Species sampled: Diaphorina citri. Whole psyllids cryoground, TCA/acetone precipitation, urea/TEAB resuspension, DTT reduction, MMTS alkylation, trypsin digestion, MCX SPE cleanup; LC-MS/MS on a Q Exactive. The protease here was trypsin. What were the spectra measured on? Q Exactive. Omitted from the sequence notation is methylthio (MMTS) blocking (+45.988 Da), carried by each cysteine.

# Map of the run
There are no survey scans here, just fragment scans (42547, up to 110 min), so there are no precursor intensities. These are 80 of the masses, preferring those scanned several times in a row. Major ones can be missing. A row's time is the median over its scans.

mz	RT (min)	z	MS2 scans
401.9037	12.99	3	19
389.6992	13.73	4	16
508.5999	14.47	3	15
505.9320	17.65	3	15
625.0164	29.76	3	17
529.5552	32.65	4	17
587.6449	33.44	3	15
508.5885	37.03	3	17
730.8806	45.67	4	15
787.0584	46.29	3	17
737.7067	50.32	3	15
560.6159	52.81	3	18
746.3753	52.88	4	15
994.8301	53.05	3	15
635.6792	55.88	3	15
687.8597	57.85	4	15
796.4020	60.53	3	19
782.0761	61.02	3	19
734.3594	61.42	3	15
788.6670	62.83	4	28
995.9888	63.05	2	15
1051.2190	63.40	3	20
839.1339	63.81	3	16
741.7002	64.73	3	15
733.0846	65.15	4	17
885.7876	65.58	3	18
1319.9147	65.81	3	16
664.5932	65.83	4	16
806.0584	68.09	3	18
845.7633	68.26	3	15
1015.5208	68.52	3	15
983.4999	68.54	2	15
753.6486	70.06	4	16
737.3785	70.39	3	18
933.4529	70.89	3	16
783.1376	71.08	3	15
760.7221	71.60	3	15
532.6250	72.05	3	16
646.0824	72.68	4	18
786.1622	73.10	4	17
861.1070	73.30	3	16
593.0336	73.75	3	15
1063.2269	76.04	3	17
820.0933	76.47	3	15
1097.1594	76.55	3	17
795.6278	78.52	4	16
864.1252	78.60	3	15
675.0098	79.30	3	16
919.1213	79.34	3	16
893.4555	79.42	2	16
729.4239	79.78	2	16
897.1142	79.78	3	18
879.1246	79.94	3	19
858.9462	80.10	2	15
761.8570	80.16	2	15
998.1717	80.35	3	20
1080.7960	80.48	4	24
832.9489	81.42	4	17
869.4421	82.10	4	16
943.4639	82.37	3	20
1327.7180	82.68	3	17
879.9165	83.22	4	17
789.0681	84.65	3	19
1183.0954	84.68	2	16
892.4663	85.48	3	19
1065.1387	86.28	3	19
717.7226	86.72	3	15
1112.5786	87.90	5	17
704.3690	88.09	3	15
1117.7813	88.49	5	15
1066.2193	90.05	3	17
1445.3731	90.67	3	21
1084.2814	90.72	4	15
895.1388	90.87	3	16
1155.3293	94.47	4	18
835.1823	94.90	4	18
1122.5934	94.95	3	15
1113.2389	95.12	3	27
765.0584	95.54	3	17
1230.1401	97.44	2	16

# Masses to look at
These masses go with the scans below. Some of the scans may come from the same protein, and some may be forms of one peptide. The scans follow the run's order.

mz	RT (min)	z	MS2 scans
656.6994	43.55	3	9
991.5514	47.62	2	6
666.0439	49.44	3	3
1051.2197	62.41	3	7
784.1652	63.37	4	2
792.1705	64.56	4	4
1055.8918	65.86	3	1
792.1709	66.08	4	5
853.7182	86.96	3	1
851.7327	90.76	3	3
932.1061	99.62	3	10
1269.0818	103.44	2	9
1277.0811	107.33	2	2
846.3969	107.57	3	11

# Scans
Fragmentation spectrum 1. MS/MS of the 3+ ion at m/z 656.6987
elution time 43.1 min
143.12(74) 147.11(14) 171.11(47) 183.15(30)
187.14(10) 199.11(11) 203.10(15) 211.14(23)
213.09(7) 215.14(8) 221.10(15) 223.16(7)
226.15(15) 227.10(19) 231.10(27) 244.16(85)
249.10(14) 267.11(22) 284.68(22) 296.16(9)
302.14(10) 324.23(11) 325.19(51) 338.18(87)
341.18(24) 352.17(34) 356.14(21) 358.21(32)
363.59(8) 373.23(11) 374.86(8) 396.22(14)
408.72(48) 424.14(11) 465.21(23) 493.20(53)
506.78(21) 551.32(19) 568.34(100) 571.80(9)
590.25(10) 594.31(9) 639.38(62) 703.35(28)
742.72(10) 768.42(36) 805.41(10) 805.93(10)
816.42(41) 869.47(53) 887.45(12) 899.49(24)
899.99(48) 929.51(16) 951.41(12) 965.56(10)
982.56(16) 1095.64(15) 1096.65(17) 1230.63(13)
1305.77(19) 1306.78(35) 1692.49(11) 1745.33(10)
Peak annotations: 147.11 y1 | 244.16 y2 | 358.21 y3 | 568.34 y5 | 284.68 y5++ | 639.38 y6 | 768.42 y7 | 869.47 y8 | 982.56 y9 | 1095.64 y10 | 1305.77 y12 | 899.49 y16++ | 171.11 b2 | 226.15 y2-H2O | 341.18 y3-NH3 | 551.32 y5-NH3 | 143.12 a2 | 183.15 internal-PI-CO | 187.14 internal-LT-CO | 199.11 internal-PE-CO | 203.10 internal-TE-CO | 211.14 internal-PI | 213.09 internal-TE-H2O | 215.14 internal-LT | 227.10 internal-PE | 231.10 internal-TE | 249.10 internal-EH-H2O | 267.11 internal-EH | 302.14 internal-TEA | 324.23 internal-PIL | 325.19 internal-PLN | 356.14 internal-PEE | 396.22 internal-APLN | 493.20 internal-PEEH | 899.99 y16++ isotope | 1096.65 y10 isotope
Peptide candidates:
1) VAPEEHPILLTEAPLNPK	confident
Protein: Actin, muscle isoform X1 (LOC103506086, A0A1S3CVP9)

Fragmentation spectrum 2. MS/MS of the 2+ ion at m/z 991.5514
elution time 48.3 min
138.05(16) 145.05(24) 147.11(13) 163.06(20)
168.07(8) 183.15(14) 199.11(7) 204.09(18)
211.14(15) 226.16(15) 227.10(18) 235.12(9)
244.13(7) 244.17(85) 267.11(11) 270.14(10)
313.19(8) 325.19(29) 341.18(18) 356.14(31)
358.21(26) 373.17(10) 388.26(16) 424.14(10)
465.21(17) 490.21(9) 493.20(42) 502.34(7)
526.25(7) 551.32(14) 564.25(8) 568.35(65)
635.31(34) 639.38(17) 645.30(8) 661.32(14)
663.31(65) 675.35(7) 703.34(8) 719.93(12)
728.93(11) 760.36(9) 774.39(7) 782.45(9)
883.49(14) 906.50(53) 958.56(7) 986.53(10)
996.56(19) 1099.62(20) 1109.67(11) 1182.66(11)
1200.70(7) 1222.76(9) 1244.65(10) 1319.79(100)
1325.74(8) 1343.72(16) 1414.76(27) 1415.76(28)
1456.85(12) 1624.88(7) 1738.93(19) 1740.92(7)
Relative to scan 1, this peptide measures about 14.01 Da heavier. Shared peaks include that scan's y1, y2, y3, y5 and y6. Shifted by that mass: that scan's y7 to 782.45, y8 to 883.49, y9 to 996.56, y10 to 1109.67, y12 to 1319.79.
Peak annotations: 147.11 y1 | 244.17 y2 | 358.21 y3 | 568.35 y5 | 639.38 y6 | 782.45 y7 | 883.49 y8 | 996.56 y9 | 1109.67 y10 | 1222.76 y11 | 1319.79 y12 | 1456.85 y13 | 728.93 y13++ | 906.50 y16++ | 526.25 b5 | 663.31 b6 | 760.36 b7 | 986.53 b9 | 1099.62 b10 | 1343.72 b12 | 1414.76 b13 | 1624.88 b15 | 1738.93 b16 | 226.16 y2-H2O | 341.18 y3-NH3 | 551.32 y5-NH3 | 719.93 y13-H2O++ | 645.30 b6-H2O | 1182.66 b11-H2O | 635.31 a6 | 183.15 internal-PI-CO | 199.11 internal-PE-CO | 211.14 internal-PI | 227.10 internal-PE | 235.12 internal-HP | 267.11 internal-EH | 325.19 internal-PLN | 356.14 internal-PEE | 493.20 internal-PEEH | 703.34 internal-PEEHPI | 1415.76 b13 isotope
Peptide candidates:
1) VAPEEHPILLTE(me)APLNPK	probable
Protein: Actin, muscle isoform X1 (LOC103506086, A0A1S3CVP9)

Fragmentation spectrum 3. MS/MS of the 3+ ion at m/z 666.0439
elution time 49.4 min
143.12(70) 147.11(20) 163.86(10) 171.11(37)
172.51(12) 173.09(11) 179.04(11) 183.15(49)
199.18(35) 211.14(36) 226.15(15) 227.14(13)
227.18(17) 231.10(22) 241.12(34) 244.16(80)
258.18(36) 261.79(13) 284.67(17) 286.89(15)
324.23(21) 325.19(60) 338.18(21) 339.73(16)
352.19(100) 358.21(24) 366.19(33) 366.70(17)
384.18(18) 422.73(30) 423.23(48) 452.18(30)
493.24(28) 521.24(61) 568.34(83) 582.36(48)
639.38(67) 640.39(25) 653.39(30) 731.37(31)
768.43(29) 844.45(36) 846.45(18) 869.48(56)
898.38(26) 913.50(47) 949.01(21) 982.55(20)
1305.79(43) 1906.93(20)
Compared with scan 2, the neutral mass is about 14.02 Da heavier. Shared peaks include that scan's y1, y2, y3, y5 and y6. Moved by the same mass, divided by the ion's charge: that scan's y16++ to 913.50.
Peak annotations: 147.11 y1 | 244.16 y2 | 358.21 y3 | 568.34 y5 | 284.67 y5++ | 639.38 y6 | 768.43 y7 | 869.48 y8 | 982.55 y9 | 1305.79 y12 | 653.39 y12++ | 913.50 y16++ | 949.01 y17++ | 171.11 b2 | 226.15 y2-H2O | 227.14 y2-NH3 | 143.12 a2 | 324.23 internal-PIL | 325.19 internal-PLN | 384.18 internal-PE(me)E(me) | 521.24 internal-PE(me)E(me)H | 731.37 internal-PE(me)E(me)HPI
Peptide candidates:
1) VAPE(me)E(me)HPILLTEAPLNPK	probable
Protein: Actin, muscle isoform X1 (LOC103506086, A0A1S3CVP9)

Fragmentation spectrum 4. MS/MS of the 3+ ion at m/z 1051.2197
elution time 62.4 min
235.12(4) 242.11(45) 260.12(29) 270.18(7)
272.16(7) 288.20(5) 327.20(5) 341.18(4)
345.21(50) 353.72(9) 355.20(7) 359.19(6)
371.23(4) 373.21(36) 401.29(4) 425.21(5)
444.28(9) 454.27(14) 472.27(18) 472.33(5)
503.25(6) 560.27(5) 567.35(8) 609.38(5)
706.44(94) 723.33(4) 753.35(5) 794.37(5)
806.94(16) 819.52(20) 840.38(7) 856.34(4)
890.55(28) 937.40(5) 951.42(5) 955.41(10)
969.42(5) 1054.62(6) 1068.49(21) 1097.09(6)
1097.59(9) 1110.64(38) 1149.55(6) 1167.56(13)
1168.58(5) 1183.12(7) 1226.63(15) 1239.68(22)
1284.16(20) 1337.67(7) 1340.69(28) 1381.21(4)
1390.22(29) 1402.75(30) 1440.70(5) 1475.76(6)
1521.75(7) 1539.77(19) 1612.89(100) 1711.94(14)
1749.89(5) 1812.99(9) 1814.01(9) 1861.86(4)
Peak annotations: 288.20 y2 | 401.29 y3 | 472.33 y4 | 609.38 y5 | 706.44 y6 | 353.72 y6++ | 819.52 y7 | 890.55 y8 | 1110.64 y10 | 1239.68 y11 | 1402.75 y12 | 1612.89 y14 | 806.94 y14++ | 1711.94 y15 | 1812.99 y16 | 1097.09 y20++ | 1183.12 y22++ | 1226.63 y23++ | 1284.16 y24++ | 1390.22 y26++ | 260.12 b3 | 373.21 b4 | 472.27 b5 | 1440.70 b15 | 1539.77 b16 | 1749.89 b18 | 345.21 y6-NH3++ | 1381.21 y26-H2O++ | 242.11 b3-H2O | 355.20 b4-H2O | 454.27 b5-H2O | 567.35 b6-H2O | 1521.75 b16-H2O | 444.28 a5 | 235.12 internal-PH | 270.18 internal-GIV | 272.16 internal-TGI | 371.23 internal-TGIV | 425.21 internal-VSHT | 503.25 internal-PIYE | 560.27 internal-PIYEG | 1097.59 y20++ isotope
Peptide candidates:
1) TTGIVLDSGDGVSHTVPIYEGYALPHAILR	confident
Protein: Actin, muscle isoform X1 (LOC103506086, A0A1S3CVP9)

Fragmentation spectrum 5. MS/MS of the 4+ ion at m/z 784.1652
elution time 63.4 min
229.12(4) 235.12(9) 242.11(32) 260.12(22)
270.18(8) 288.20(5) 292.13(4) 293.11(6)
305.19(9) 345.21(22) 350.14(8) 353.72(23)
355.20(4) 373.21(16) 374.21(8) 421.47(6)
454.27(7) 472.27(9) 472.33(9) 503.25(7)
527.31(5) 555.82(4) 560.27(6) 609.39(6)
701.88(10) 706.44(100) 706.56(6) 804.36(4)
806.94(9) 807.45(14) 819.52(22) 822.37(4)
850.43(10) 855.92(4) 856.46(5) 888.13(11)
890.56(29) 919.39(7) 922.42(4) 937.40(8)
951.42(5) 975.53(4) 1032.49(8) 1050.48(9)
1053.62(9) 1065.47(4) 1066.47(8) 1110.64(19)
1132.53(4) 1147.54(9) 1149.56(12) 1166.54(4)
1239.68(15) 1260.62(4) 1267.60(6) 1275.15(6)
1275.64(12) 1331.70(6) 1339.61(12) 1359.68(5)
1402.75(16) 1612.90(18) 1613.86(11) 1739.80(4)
Peak annotations: 288.20 y2 | 472.33 y4 | 609.39 y5 | 305.19 y5++ | 706.44 y6 | 353.72 y6++ | 819.52 y7 | 890.56 y8 | 1053.62 y9 | 527.31 y9++ | 1110.64 y10 | 555.82 y10++ | 1239.68 y11 | 1402.75 y12 | 701.88 y12++ | 1612.90 y14 | 806.94 y14++ | 975.53 y17++ | 1275.15 y24++ | 850.43 y24+++ | 1331.70 y25++ | 260.12 b3 | 373.21 b4 | 472.27 b5 | 345.21 y6-NH3++ | 242.11 b3-H2O | 355.20 b4-H2O | 454.27 b5-H2O | 235.12 internal-PH | 270.18 internal-GIV | 292.13 internal-GYA | 293.11 internal-YE | 350.14 internal-YEG | 374.21 internal-PIY | 503.25 internal-PIYE | 560.27 internal-PIYEG | 1275.64 y24++ isotope
Peptide candidates:
1) TTGIVLD(-h2o)SGDGVSHTVPIYEGYALPHAILR	unlikely
2) TTGIVLDSGD(-h2o)GVSHTVPIYEGYALPHAILR	unlikely
3) TTGIVLDS(-h2o)GDGVSHTVPIYEGYALPHAILR	unlikely
4) TTGIVLDSGDGVS(-h2o)HTVPIYEGYALPHAILR	unlikely
Protein: Actin, muscle isoform X1 (LOC103506086, A0A1S3CVP9)

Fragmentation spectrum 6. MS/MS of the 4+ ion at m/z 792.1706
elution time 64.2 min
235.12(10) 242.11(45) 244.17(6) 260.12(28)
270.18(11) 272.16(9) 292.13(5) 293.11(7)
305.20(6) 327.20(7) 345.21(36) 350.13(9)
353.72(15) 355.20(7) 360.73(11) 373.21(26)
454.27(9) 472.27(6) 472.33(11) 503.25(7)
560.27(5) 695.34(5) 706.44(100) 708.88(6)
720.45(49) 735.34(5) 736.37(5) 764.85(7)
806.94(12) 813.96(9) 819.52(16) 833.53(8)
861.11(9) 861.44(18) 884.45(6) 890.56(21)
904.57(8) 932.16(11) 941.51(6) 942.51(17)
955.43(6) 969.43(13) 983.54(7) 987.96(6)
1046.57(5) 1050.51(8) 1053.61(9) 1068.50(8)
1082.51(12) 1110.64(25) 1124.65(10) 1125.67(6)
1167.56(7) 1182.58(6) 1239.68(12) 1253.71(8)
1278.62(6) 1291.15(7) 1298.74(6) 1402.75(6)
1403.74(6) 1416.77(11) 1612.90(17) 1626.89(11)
Peak annotations: 472.33 y4 | 305.20 y5++ | 706.44 y6 | 353.72 y6++ | 819.52 y7 | 890.56 y8 | 1053.61 y9 | 1110.64 y10 | 1253.71 y11 | 1416.77 y12 | 708.88 y12++ | 1626.89 y14 | 813.96 y14++ | 1291.15 y24++ | 861.11 y24+++ | 260.12 b3 | 373.21 b4 | 472.27 b5 | 345.21 y6-NH3++ | 242.11 b3-H2O | 355.20 b4-H2O | 454.27 b5-H2O | 235.12 internal-PH | 270.18 internal-GIV | 272.16 internal-TGI | 292.13 internal-GYA | 861.44 y24+++ isotope
Peptide candidates:
1) TTGIVLDSGDGVSHTVPIYE(me)GYALPHAILR	unlikely
Protein: Actin, muscle isoform X1 (LOC103506086, A0A1S3CVP9), if the peptide is right

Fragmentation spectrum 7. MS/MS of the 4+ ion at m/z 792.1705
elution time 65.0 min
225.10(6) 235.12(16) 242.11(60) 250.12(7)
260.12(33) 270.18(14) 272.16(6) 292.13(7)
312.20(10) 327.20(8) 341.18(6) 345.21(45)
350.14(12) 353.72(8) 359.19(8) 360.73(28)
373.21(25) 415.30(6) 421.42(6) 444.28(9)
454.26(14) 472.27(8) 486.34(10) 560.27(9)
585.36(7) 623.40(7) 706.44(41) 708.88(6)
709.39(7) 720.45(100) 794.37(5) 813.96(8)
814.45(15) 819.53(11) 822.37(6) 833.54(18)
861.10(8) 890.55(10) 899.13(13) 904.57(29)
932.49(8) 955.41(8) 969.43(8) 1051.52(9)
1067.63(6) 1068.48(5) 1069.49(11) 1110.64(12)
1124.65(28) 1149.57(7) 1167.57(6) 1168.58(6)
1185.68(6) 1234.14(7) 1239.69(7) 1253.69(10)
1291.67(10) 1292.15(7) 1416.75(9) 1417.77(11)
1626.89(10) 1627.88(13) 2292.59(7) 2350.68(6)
Relative to scan 4, this peptide measures about 14.02 Da heavier. Shared peaks include scan 4's b3, b4 and b5. Moved by the same mass, divided by the ion's charge: scan 4's y3 to 415.30, y4 to 486.34, y5 to 623.40, y6 to 720.45, y6++ to 360.73.
Peak annotations: 415.30 y3 | 486.34 y4 | 623.40 y5 | 312.20 y5++ | 720.45 y6 | 360.73 y6++ | 833.54 y7 | 904.57 y8 | 1067.63 y9 | 1124.65 y10 | 1253.69 y11 | 1416.75 y12 | 708.88 y12++ | 1626.89 y14 | 813.96 y14++ | 861.10 y24+++ | 260.12 b3 | 373.21 b4 | 472.27 b5 | 585.36 b6 | 444.28 y8-NH3++ | 242.11 b3-H2O | 454.26 b5-H2O | 345.21 a4 | 225.10 internal-SH | 235.12 internal-PH | 270.18 internal-GIV | 272.16 internal-TGI | 292.13 internal-GYA | 350.14 internal-YEG | 560.27 internal-PIYEG | 1627.88 y14 isotope
Peptide candidates:
1) TTGIVLDSGDGVSHTVPIYEGYALPHAILR(me)	probable
Protein: Actin, muscle isoform X1 (LOC103506086, A0A1S3CVP9)

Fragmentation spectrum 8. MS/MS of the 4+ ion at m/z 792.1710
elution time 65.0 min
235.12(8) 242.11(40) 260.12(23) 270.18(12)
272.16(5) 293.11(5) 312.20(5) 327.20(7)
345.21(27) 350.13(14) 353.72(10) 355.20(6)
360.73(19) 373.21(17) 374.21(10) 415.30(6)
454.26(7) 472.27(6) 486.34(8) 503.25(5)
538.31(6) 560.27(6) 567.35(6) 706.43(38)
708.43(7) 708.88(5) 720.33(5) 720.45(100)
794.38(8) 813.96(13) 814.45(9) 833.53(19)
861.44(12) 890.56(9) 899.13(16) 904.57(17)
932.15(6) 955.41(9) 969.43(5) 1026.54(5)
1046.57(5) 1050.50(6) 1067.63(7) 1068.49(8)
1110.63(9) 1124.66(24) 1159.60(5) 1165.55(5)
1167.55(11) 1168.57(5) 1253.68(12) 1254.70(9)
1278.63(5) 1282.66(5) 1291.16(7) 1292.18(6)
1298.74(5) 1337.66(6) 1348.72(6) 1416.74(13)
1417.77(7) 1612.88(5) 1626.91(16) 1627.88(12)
Same precursor as scan 7 and at about the same time. The peaks in common include scan 7's y6++, y7, y8, y9, y10, y12++, y14 and y14++.
Peak annotations: 415.30 y3 | 486.34 y4 | 312.20 y5++ | 720.45 y6 | 360.73 y6++ | 833.53 y7 | 904.57 y8 | 1067.63 y9 | 1124.66 y10 | 708.88 y12++ | 1626.91 y14 | 813.96 y14++ | 1291.16 y24++ | 260.12 b3 | 373.21 b4 | 472.27 b5 | 242.11 b3-H2O | 355.20 b4-H2O | 454.26 b5-H2O | 567.35 b6-H2O | 345.21 a4 | 235.12 internal-PH | 270.18 internal-GIV | 272.16 internal-TGI | 293.11 internal-YE | 350.13 internal-YEG | 374.21 internal-PIY | 503.25 internal-PIYE | 560.27 internal-PIYEG
Peptide candidates:
1) TTGIVLDSGDGVSHTVPIYEGYALPHAILR(me)	probable
Protein: Actin, muscle isoform X1 (LOC103506086, A0A1S3CVP9)

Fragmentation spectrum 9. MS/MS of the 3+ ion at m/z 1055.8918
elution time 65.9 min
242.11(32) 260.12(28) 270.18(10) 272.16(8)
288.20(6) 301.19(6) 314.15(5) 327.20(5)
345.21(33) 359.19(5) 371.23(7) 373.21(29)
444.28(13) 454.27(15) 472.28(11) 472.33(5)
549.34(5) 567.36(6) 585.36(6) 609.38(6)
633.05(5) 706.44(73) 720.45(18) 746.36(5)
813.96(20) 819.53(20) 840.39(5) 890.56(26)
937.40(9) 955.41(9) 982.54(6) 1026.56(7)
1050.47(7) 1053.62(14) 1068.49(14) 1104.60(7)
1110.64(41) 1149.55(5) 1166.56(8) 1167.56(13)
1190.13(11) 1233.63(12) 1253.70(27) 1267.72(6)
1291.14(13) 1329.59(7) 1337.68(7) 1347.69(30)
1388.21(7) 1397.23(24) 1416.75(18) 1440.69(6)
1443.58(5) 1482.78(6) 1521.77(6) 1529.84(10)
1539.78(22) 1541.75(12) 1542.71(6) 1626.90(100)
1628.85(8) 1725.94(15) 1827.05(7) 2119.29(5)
Same neutral mass as scan 7, in a different charge state. A modification may sit on another residue here, which would move the fragments between the two sites. Shared peaks include scan 7's b3, b4, b5, b6, y11, y12, y14 and y14++.
Peak annotations: 288.20 y2 | 609.38 y5 | 706.44 y6 | 819.53 y7 | 890.56 y8 | 1053.62 y9 | 1110.64 y10 | 1253.70 y11 | 1416.75 y12 | 1529.84 y13 | 1626.90 y14 | 813.96 y14++ | 1725.94 y15 | 1827.05 y16 | 982.54 y17++ | 1190.13 y22++ | 1233.63 y23++ | 1291.14 y24++ | 1397.23 y26++ | 260.12 b3 | 373.21 b4 | 472.28 b5 | 585.36 b6 | 1440.69 b15 | 1539.78 b16 | 1347.69 b26++ | 345.21 y6-NH3++ | 1388.21 y26-H2O++ | 242.11 b3-H2O | 454.27 b5-H2O | 567.36 b6-H2O | 1521.77 b16-H2O | 444.28 a5 | 270.18 internal-GIV | 272.16 internal-TGI | 371.23 internal-TGIV
Peptide candidates:
1) TTGIVLDSGDGVSHTVPIYE(me)GYALPHAILR	probable
Protein: Actin, muscle isoform X1 (LOC103506086, A0A1S3CVP9)

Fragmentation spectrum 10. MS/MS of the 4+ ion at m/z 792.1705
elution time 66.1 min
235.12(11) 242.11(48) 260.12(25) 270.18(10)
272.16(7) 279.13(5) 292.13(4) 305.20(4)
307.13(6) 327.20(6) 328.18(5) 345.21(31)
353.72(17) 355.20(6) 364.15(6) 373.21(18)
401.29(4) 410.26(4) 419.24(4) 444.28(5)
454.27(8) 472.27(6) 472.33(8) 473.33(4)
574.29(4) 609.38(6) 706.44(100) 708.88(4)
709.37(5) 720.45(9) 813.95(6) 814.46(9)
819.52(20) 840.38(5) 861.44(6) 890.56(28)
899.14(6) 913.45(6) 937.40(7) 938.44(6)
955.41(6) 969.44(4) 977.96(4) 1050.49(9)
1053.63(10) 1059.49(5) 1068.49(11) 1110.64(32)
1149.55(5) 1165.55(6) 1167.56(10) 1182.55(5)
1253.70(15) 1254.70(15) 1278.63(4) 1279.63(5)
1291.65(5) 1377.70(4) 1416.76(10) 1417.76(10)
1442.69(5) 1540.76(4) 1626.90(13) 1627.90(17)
Peak annotations: 401.29 y3 | 609.38 y5 | 305.20 y5++ | 706.44 y6 | 353.72 y6++ | 819.52 y7 | 410.26 y7++ | 890.56 y8 | 1053.63 y9 | 1110.64 y10 | 1253.70 y11 | 1416.76 y12 | 708.88 y12++ | 1626.90 y14 | 813.95 y14++ | 260.12 b3 | 373.21 b4 | 242.11 b3-H2O | 355.20 b4-H2O | 454.27 b5-H2O | 345.21 a4 | 235.12 internal-PH | 270.18 internal-GIV | 272.16 internal-TGI | 279.13 internal-YE(me)-CO | 292.13 internal-GYA | 307.13 internal-YE(me) | 364.15 internal-YE(me)G | 419.24 internal-ALPH | 574.29 internal-PIYE(me)G | 814.46 y14++ isotope | 1254.70 y11 isotope | 1417.76 y12 isotope | 1627.90 y14 isotope
Peptide candidates:
1) TTGIVLDSGDGVSHTVPIYE(me)GYALPHAILR	possible
Protein: Actin, muscle isoform X1 (LOC103506086, A0A1S3CVP9), if the peptide is right

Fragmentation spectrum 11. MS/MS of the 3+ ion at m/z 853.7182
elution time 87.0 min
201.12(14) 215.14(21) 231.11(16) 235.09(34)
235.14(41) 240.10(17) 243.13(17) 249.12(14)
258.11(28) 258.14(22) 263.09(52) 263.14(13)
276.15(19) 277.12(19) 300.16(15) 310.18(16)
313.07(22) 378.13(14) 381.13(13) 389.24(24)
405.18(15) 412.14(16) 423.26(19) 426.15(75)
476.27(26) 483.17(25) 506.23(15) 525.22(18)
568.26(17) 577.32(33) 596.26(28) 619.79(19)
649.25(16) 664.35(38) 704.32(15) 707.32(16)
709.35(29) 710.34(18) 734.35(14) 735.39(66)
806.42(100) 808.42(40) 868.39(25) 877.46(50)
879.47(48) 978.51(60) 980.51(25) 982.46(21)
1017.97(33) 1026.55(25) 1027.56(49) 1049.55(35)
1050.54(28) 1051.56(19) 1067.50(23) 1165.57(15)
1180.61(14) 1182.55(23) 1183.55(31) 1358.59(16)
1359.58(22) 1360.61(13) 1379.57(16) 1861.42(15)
Peak annotations: 276.15 y2 | 389.24 y3 | 476.27 y4 | 577.32 y5 | 664.35 y6 | 735.39 y7 | 806.42 y8 | 877.46 y9 | 978.51 y10 | 1049.55 y11 | 868.39 y16++ | 1017.97 y19++ | 1067.50 y20++ | 263.09 b2 | 426.15 b3 | 525.22 b4 | 596.26 b5 | 709.35 b6 | 1379.57 b11 | 258.14 y2-H2O | 710.34 y14-H2O++ | 235.09 a2 | 568.26 a5 | 201.12 internal-SL | 215.14 internal-LE-CO | 235.14 internal-YV-CO | 240.10 internal-QE-H2O | 243.13 internal-LE | 258.11 internal-QE | 263.14 internal-YV | 300.16 internal-ALD | 313.07 internal-CY | 412.14 internal-CYV | 483.17 internal-CYVA
Peptide candidates:
1) LCYVALDFEQEMATAAASTSLEK and a sodium ion in place of a proton (+21.982 Da), position not fixed by the fragments	probable
Protein: Actin, muscle isoform X1 (LOC103506086, A0A1S3CVP9)

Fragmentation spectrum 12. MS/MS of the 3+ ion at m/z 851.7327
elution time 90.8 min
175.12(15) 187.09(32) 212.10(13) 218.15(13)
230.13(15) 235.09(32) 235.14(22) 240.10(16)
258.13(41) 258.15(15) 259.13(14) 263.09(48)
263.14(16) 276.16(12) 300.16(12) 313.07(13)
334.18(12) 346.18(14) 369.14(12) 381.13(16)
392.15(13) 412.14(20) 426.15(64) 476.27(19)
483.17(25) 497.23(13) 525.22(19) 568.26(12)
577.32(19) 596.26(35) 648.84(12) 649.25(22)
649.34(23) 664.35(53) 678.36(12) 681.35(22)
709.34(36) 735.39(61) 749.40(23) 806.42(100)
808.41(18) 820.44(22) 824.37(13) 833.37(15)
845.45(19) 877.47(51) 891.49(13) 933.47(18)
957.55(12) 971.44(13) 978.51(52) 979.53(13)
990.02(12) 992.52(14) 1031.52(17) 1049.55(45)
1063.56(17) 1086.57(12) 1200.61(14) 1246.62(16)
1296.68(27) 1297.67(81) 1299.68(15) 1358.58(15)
Relative to scan 11, the neutral mass is about 5.96 Da lighter. Recurring here: scan 11's y4, y5, y6, y7, y8, y9, y10 and y11.
Peak annotations: 276.16 y2 | 476.27 y4 | 577.32 y5 | 664.35 y6 | 735.39 y7 | 806.42 y8 | 877.47 y9 | 978.51 y10 | 1049.55 y11 | 263.09 b2 | 426.15 b3 | 525.22 b4 | 596.26 b5 | 709.34 b6 | 824.37 b7 | 971.44 b8 | 258.15 y2-H2O | 259.13 y2-NH3 | 230.13 y4-NH3++ | 235.09 a2 | 681.35 a6 | 235.14 internal-YV-CO | 263.14 internal-YV | 300.16 internal-ALD | 313.07 internal-CY | 334.18 internal-YVA | 392.15 internal-DFE | 412.14 internal-CYV | 483.17 internal-CYVA
Peptide candidates:
1) LCYVALDFEQEM(ox)ATAAASTSLEK	probable
Protein: Actin, muscle isoform X1 (LOC103506086, A0A1S3CVP9)

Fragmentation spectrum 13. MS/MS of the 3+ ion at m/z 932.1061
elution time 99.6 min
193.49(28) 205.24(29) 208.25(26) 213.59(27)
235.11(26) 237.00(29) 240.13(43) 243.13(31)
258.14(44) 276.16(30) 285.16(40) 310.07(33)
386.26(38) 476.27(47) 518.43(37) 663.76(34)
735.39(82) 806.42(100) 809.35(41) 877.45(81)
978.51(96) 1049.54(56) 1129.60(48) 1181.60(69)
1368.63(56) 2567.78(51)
Compared with scan 11, the neutral mass is about 235.16 Da heavier. Recurring here: scan 11's y2, y4, y7, y8, y9, y10 and y11.
Peak annotations: 276.16 y2 | 476.27 y4 | 735.39 y7 | 806.42 y8 | 877.45 y9 | 978.51 y10 | 1049.54 y11 | 258.14 b2 | 240.13 b2-H2O | 243.13 internal-LE
Peptide candidates:
1) EKLCYVALDFEQEMATAAASTSLEK	probable
Protein: Actin, muscle isoform X1 (LOC103506086, A0A1S3CVP9)

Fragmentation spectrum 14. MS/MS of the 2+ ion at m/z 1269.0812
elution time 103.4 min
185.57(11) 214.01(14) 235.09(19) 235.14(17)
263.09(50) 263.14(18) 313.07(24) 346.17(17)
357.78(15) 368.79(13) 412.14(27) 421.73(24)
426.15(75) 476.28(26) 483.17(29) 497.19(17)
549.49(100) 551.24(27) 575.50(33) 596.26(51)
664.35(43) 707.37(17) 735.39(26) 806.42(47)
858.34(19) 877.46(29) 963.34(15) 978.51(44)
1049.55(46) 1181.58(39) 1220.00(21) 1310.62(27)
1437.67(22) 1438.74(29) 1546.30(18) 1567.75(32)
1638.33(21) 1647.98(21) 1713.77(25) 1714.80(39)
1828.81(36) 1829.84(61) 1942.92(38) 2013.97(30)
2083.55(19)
Relative to scan 12, this peptide measures about 16.03 Da lighter. Shared peaks include that scan's b5, y4, y6, y7, y8, y9, y10 and y11.
Peak annotations: 476.28 y4 | 664.35 y6 | 735.39 y7 | 806.42 y8 | 877.46 y9 | 978.51 y10 | 1049.55 y11 | 1437.67 y14 | 1713.77 y16 | 1828.81 y17 | 263.09 b2 | 426.15 b3 | 596.26 b5 | 235.09 a2 | 412.14 internal-CYV | 483.17 internal-CYVA
Peptide candidates:
1) LCYVALDFEQEMATAAASTSLEK	confident
Protein: Actin, muscle isoform X1 (LOC103506086, A0A1S3CVP9)

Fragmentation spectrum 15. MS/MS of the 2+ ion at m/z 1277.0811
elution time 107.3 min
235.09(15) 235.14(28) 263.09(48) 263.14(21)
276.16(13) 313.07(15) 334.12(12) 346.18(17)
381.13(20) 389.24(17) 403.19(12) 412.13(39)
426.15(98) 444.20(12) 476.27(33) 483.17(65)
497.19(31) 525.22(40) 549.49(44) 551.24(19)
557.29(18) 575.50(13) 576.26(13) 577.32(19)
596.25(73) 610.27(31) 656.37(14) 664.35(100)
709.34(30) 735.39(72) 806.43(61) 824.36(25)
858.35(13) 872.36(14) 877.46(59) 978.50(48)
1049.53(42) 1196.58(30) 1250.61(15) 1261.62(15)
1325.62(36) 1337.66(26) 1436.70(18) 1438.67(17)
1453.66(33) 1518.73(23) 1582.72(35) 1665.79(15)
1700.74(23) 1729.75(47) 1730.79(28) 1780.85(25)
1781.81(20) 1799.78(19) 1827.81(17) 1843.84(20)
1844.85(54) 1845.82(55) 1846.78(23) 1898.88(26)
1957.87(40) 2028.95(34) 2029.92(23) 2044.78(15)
The same neutral mass as scan 12, in a different charge state, but 17 min later. Recurring here: scan 12's y4, y5, y6, y7, y8, y9, y10 and y11.
Peak annotations: 276.16 y2 | 389.24 y3 | 476.27 y4 | 577.32 y5 | 664.35 y6 | 735.39 y7 | 806.43 y8 | 877.46 y9 | 978.50 y10 | 1049.53 y11 | 1196.58 y12 | 1325.62 y13 | 1453.66 y14 | 1582.72 y15 | 1844.85 y17 | 1957.87 y18 | 2028.95 y19 | 263.09 b2 | 426.15 b3 | 525.22 b4 | 596.25 b5 | 709.34 b6 | 824.36 b7 | 1261.62 y13-CH4SO | 1518.73 y15-CH4SO | 1665.79 y16-CH4SO | 1827.81 y17-NH3 | 1729.75 b15-H2O | 235.09 a2 | 235.14 internal-YV-CO | 263.14 internal-YV | 313.07 internal-CY | 412.13 internal-CYV | 483.17 internal-CYVA
Peptide candidates:
1) LCYVALDFEQEM(ox)ATAAASTSLEK	confident
Protein: Actin, muscle isoform X1 (LOC103506086, A0A1S3CVP9)

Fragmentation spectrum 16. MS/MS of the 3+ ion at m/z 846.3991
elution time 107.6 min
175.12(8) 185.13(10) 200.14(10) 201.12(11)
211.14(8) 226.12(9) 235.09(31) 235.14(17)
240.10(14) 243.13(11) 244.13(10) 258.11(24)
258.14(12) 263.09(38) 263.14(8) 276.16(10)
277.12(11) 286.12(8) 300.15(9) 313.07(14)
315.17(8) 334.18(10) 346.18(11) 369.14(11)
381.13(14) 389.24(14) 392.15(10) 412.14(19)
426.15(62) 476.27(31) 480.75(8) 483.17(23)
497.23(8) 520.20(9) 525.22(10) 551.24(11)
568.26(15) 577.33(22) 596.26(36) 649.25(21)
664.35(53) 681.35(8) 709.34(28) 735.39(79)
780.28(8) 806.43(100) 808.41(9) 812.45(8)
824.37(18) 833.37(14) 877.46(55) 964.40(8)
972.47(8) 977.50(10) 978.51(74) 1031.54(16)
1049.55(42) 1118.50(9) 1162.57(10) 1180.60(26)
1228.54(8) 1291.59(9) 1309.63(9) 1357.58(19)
Same neutral mass as scan 14, in a different charge state, but 4 min later. Recurring here: that scan's b5, y4, y6, y7, y8, y9, y10 and y11.
Peak annotations: 276.16 y2 | 389.24 y3 | 476.27 y4 | 577.33 y5 | 664.35 y6 | 735.39 y7 | 806.43 y8 | 877.46 y9 | 978.51 y10 | 1049.55 y11 | 1180.60 y12 | 1309.63 y13 | 263.09 b2 | 426.15 b3 | 525.22 b4 | 596.26 b5 | 709.34 b6 | 824.37 b7 | 1228.54 b10 | 1357.58 b11 | 258.14 y2-H2O | 480.75 y10-H2O++ | 1031.54 y11-H2O | 1162.57 y12-H2O | 235.09 a2 | 497.23 a4 | 568.26 a5 | 681.35 a6 | 185.13 internal-AL | 201.12 internal-SL | 226.12 internal-ATA-H2O | 235.14 internal-YV-CO | 240.10 internal-EQ-H2O | 243.13 internal-LE | 244.13 internal-ATA | 258.11 internal-EQ | 263.14 internal-YV | 277.12 internal-FE | 300.15 internal-ALD | 313.07 internal-CY | 315.17 internal-ATAA | 334.18 internal-YVA | 392.15 internal-DFE | 412.14 internal-CYV | 483.17 internal-CYVA | 520.20 internal-DFEQ
Peptide candidates:
1) LCYVALDFEQEMATAAASTSLEK	probable
Protein: Actin, muscle isoform X1 (LOC103506086, A0A1S3CVP9)

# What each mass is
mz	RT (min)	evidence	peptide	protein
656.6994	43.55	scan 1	VAPEEHPILLTEAPLNPK	Actin, muscle isoform X1 (A0A1S3CVP9)
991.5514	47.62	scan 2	VAPEEHPILLTE(me)APLNPK	Actin, muscle isoform X1 (A0A1S3CVP9)
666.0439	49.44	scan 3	VAPE(me)E(me)HPILLTEAPLNPK	Actin, muscle isoform X1 (A0A1S3CVP9)
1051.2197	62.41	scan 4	TTGIVLDSGDGVSHTVPIYEGYALPHAILR	Actin, muscle isoform X1 (A0A1S3CVP9)
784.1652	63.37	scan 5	TTGIVLD(-h2o)SGDGVSHTVPIYEGYALPHAILR (site uncertain)	Actin, muscle isoform X1 (A0A1S3CVP9)
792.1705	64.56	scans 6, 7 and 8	TTGIVLDSGDGVSHTVPIYEGYALPHAILR(me)	Actin, muscle isoform X1 (A0A1S3CVP9)
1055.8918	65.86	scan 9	TTGIVLDSGDGVSHTVPIYE(me)GYALPHAILR	Actin, muscle isoform X1 (A0A1S3CVP9)
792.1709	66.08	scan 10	TTGIVLDSGDGVSHTVPIYE(me)GYALPHAILR (only a guess)	Actin, muscle isoform X1 (A0A1S3CVP9), if the peptide is right
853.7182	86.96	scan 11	LCYVALDFEQEMATAAASTSLEK with a sodium ion in place of a proton (+21.982 Da) (unlocalised)	Actin, muscle isoform X1 (A0A1S3CVP9)
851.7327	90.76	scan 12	LCYVALDFEQEM(ox)ATAAASTSLEK	Actin, muscle isoform X1 (A0A1S3CVP9)
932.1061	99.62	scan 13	EKLCYVALDFEQEMATAAASTSLEK	Actin, muscle isoform X1 (A0A1S3CVP9)
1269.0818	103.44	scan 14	LCYVALDFEQEMATAAASTSLEK	Actin, muscle isoform X1 (A0A1S3CVP9)
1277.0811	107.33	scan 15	LCYVALDFEQEM(ox)ATAAASTSLEK	Actin, muscle isoform X1 (A0A1S3CVP9)
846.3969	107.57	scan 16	LCYVALDFEQEMATAAASTSLEK	Actin, muscle isoform X1 (A0A1S3CVP9)

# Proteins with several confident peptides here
- Scans 1, 2, 3, 4, 5, 7, 8, 9, 11, 12, 13, 14, 15 and 16: 4 peptides of Actin, muscle isoform X1 (LOC103506086, A0A1S3CVP9). These scans cover residues 97-114, 149-178 and 215-239 of its 376 residues. Scans 6 and 10 may belong here too.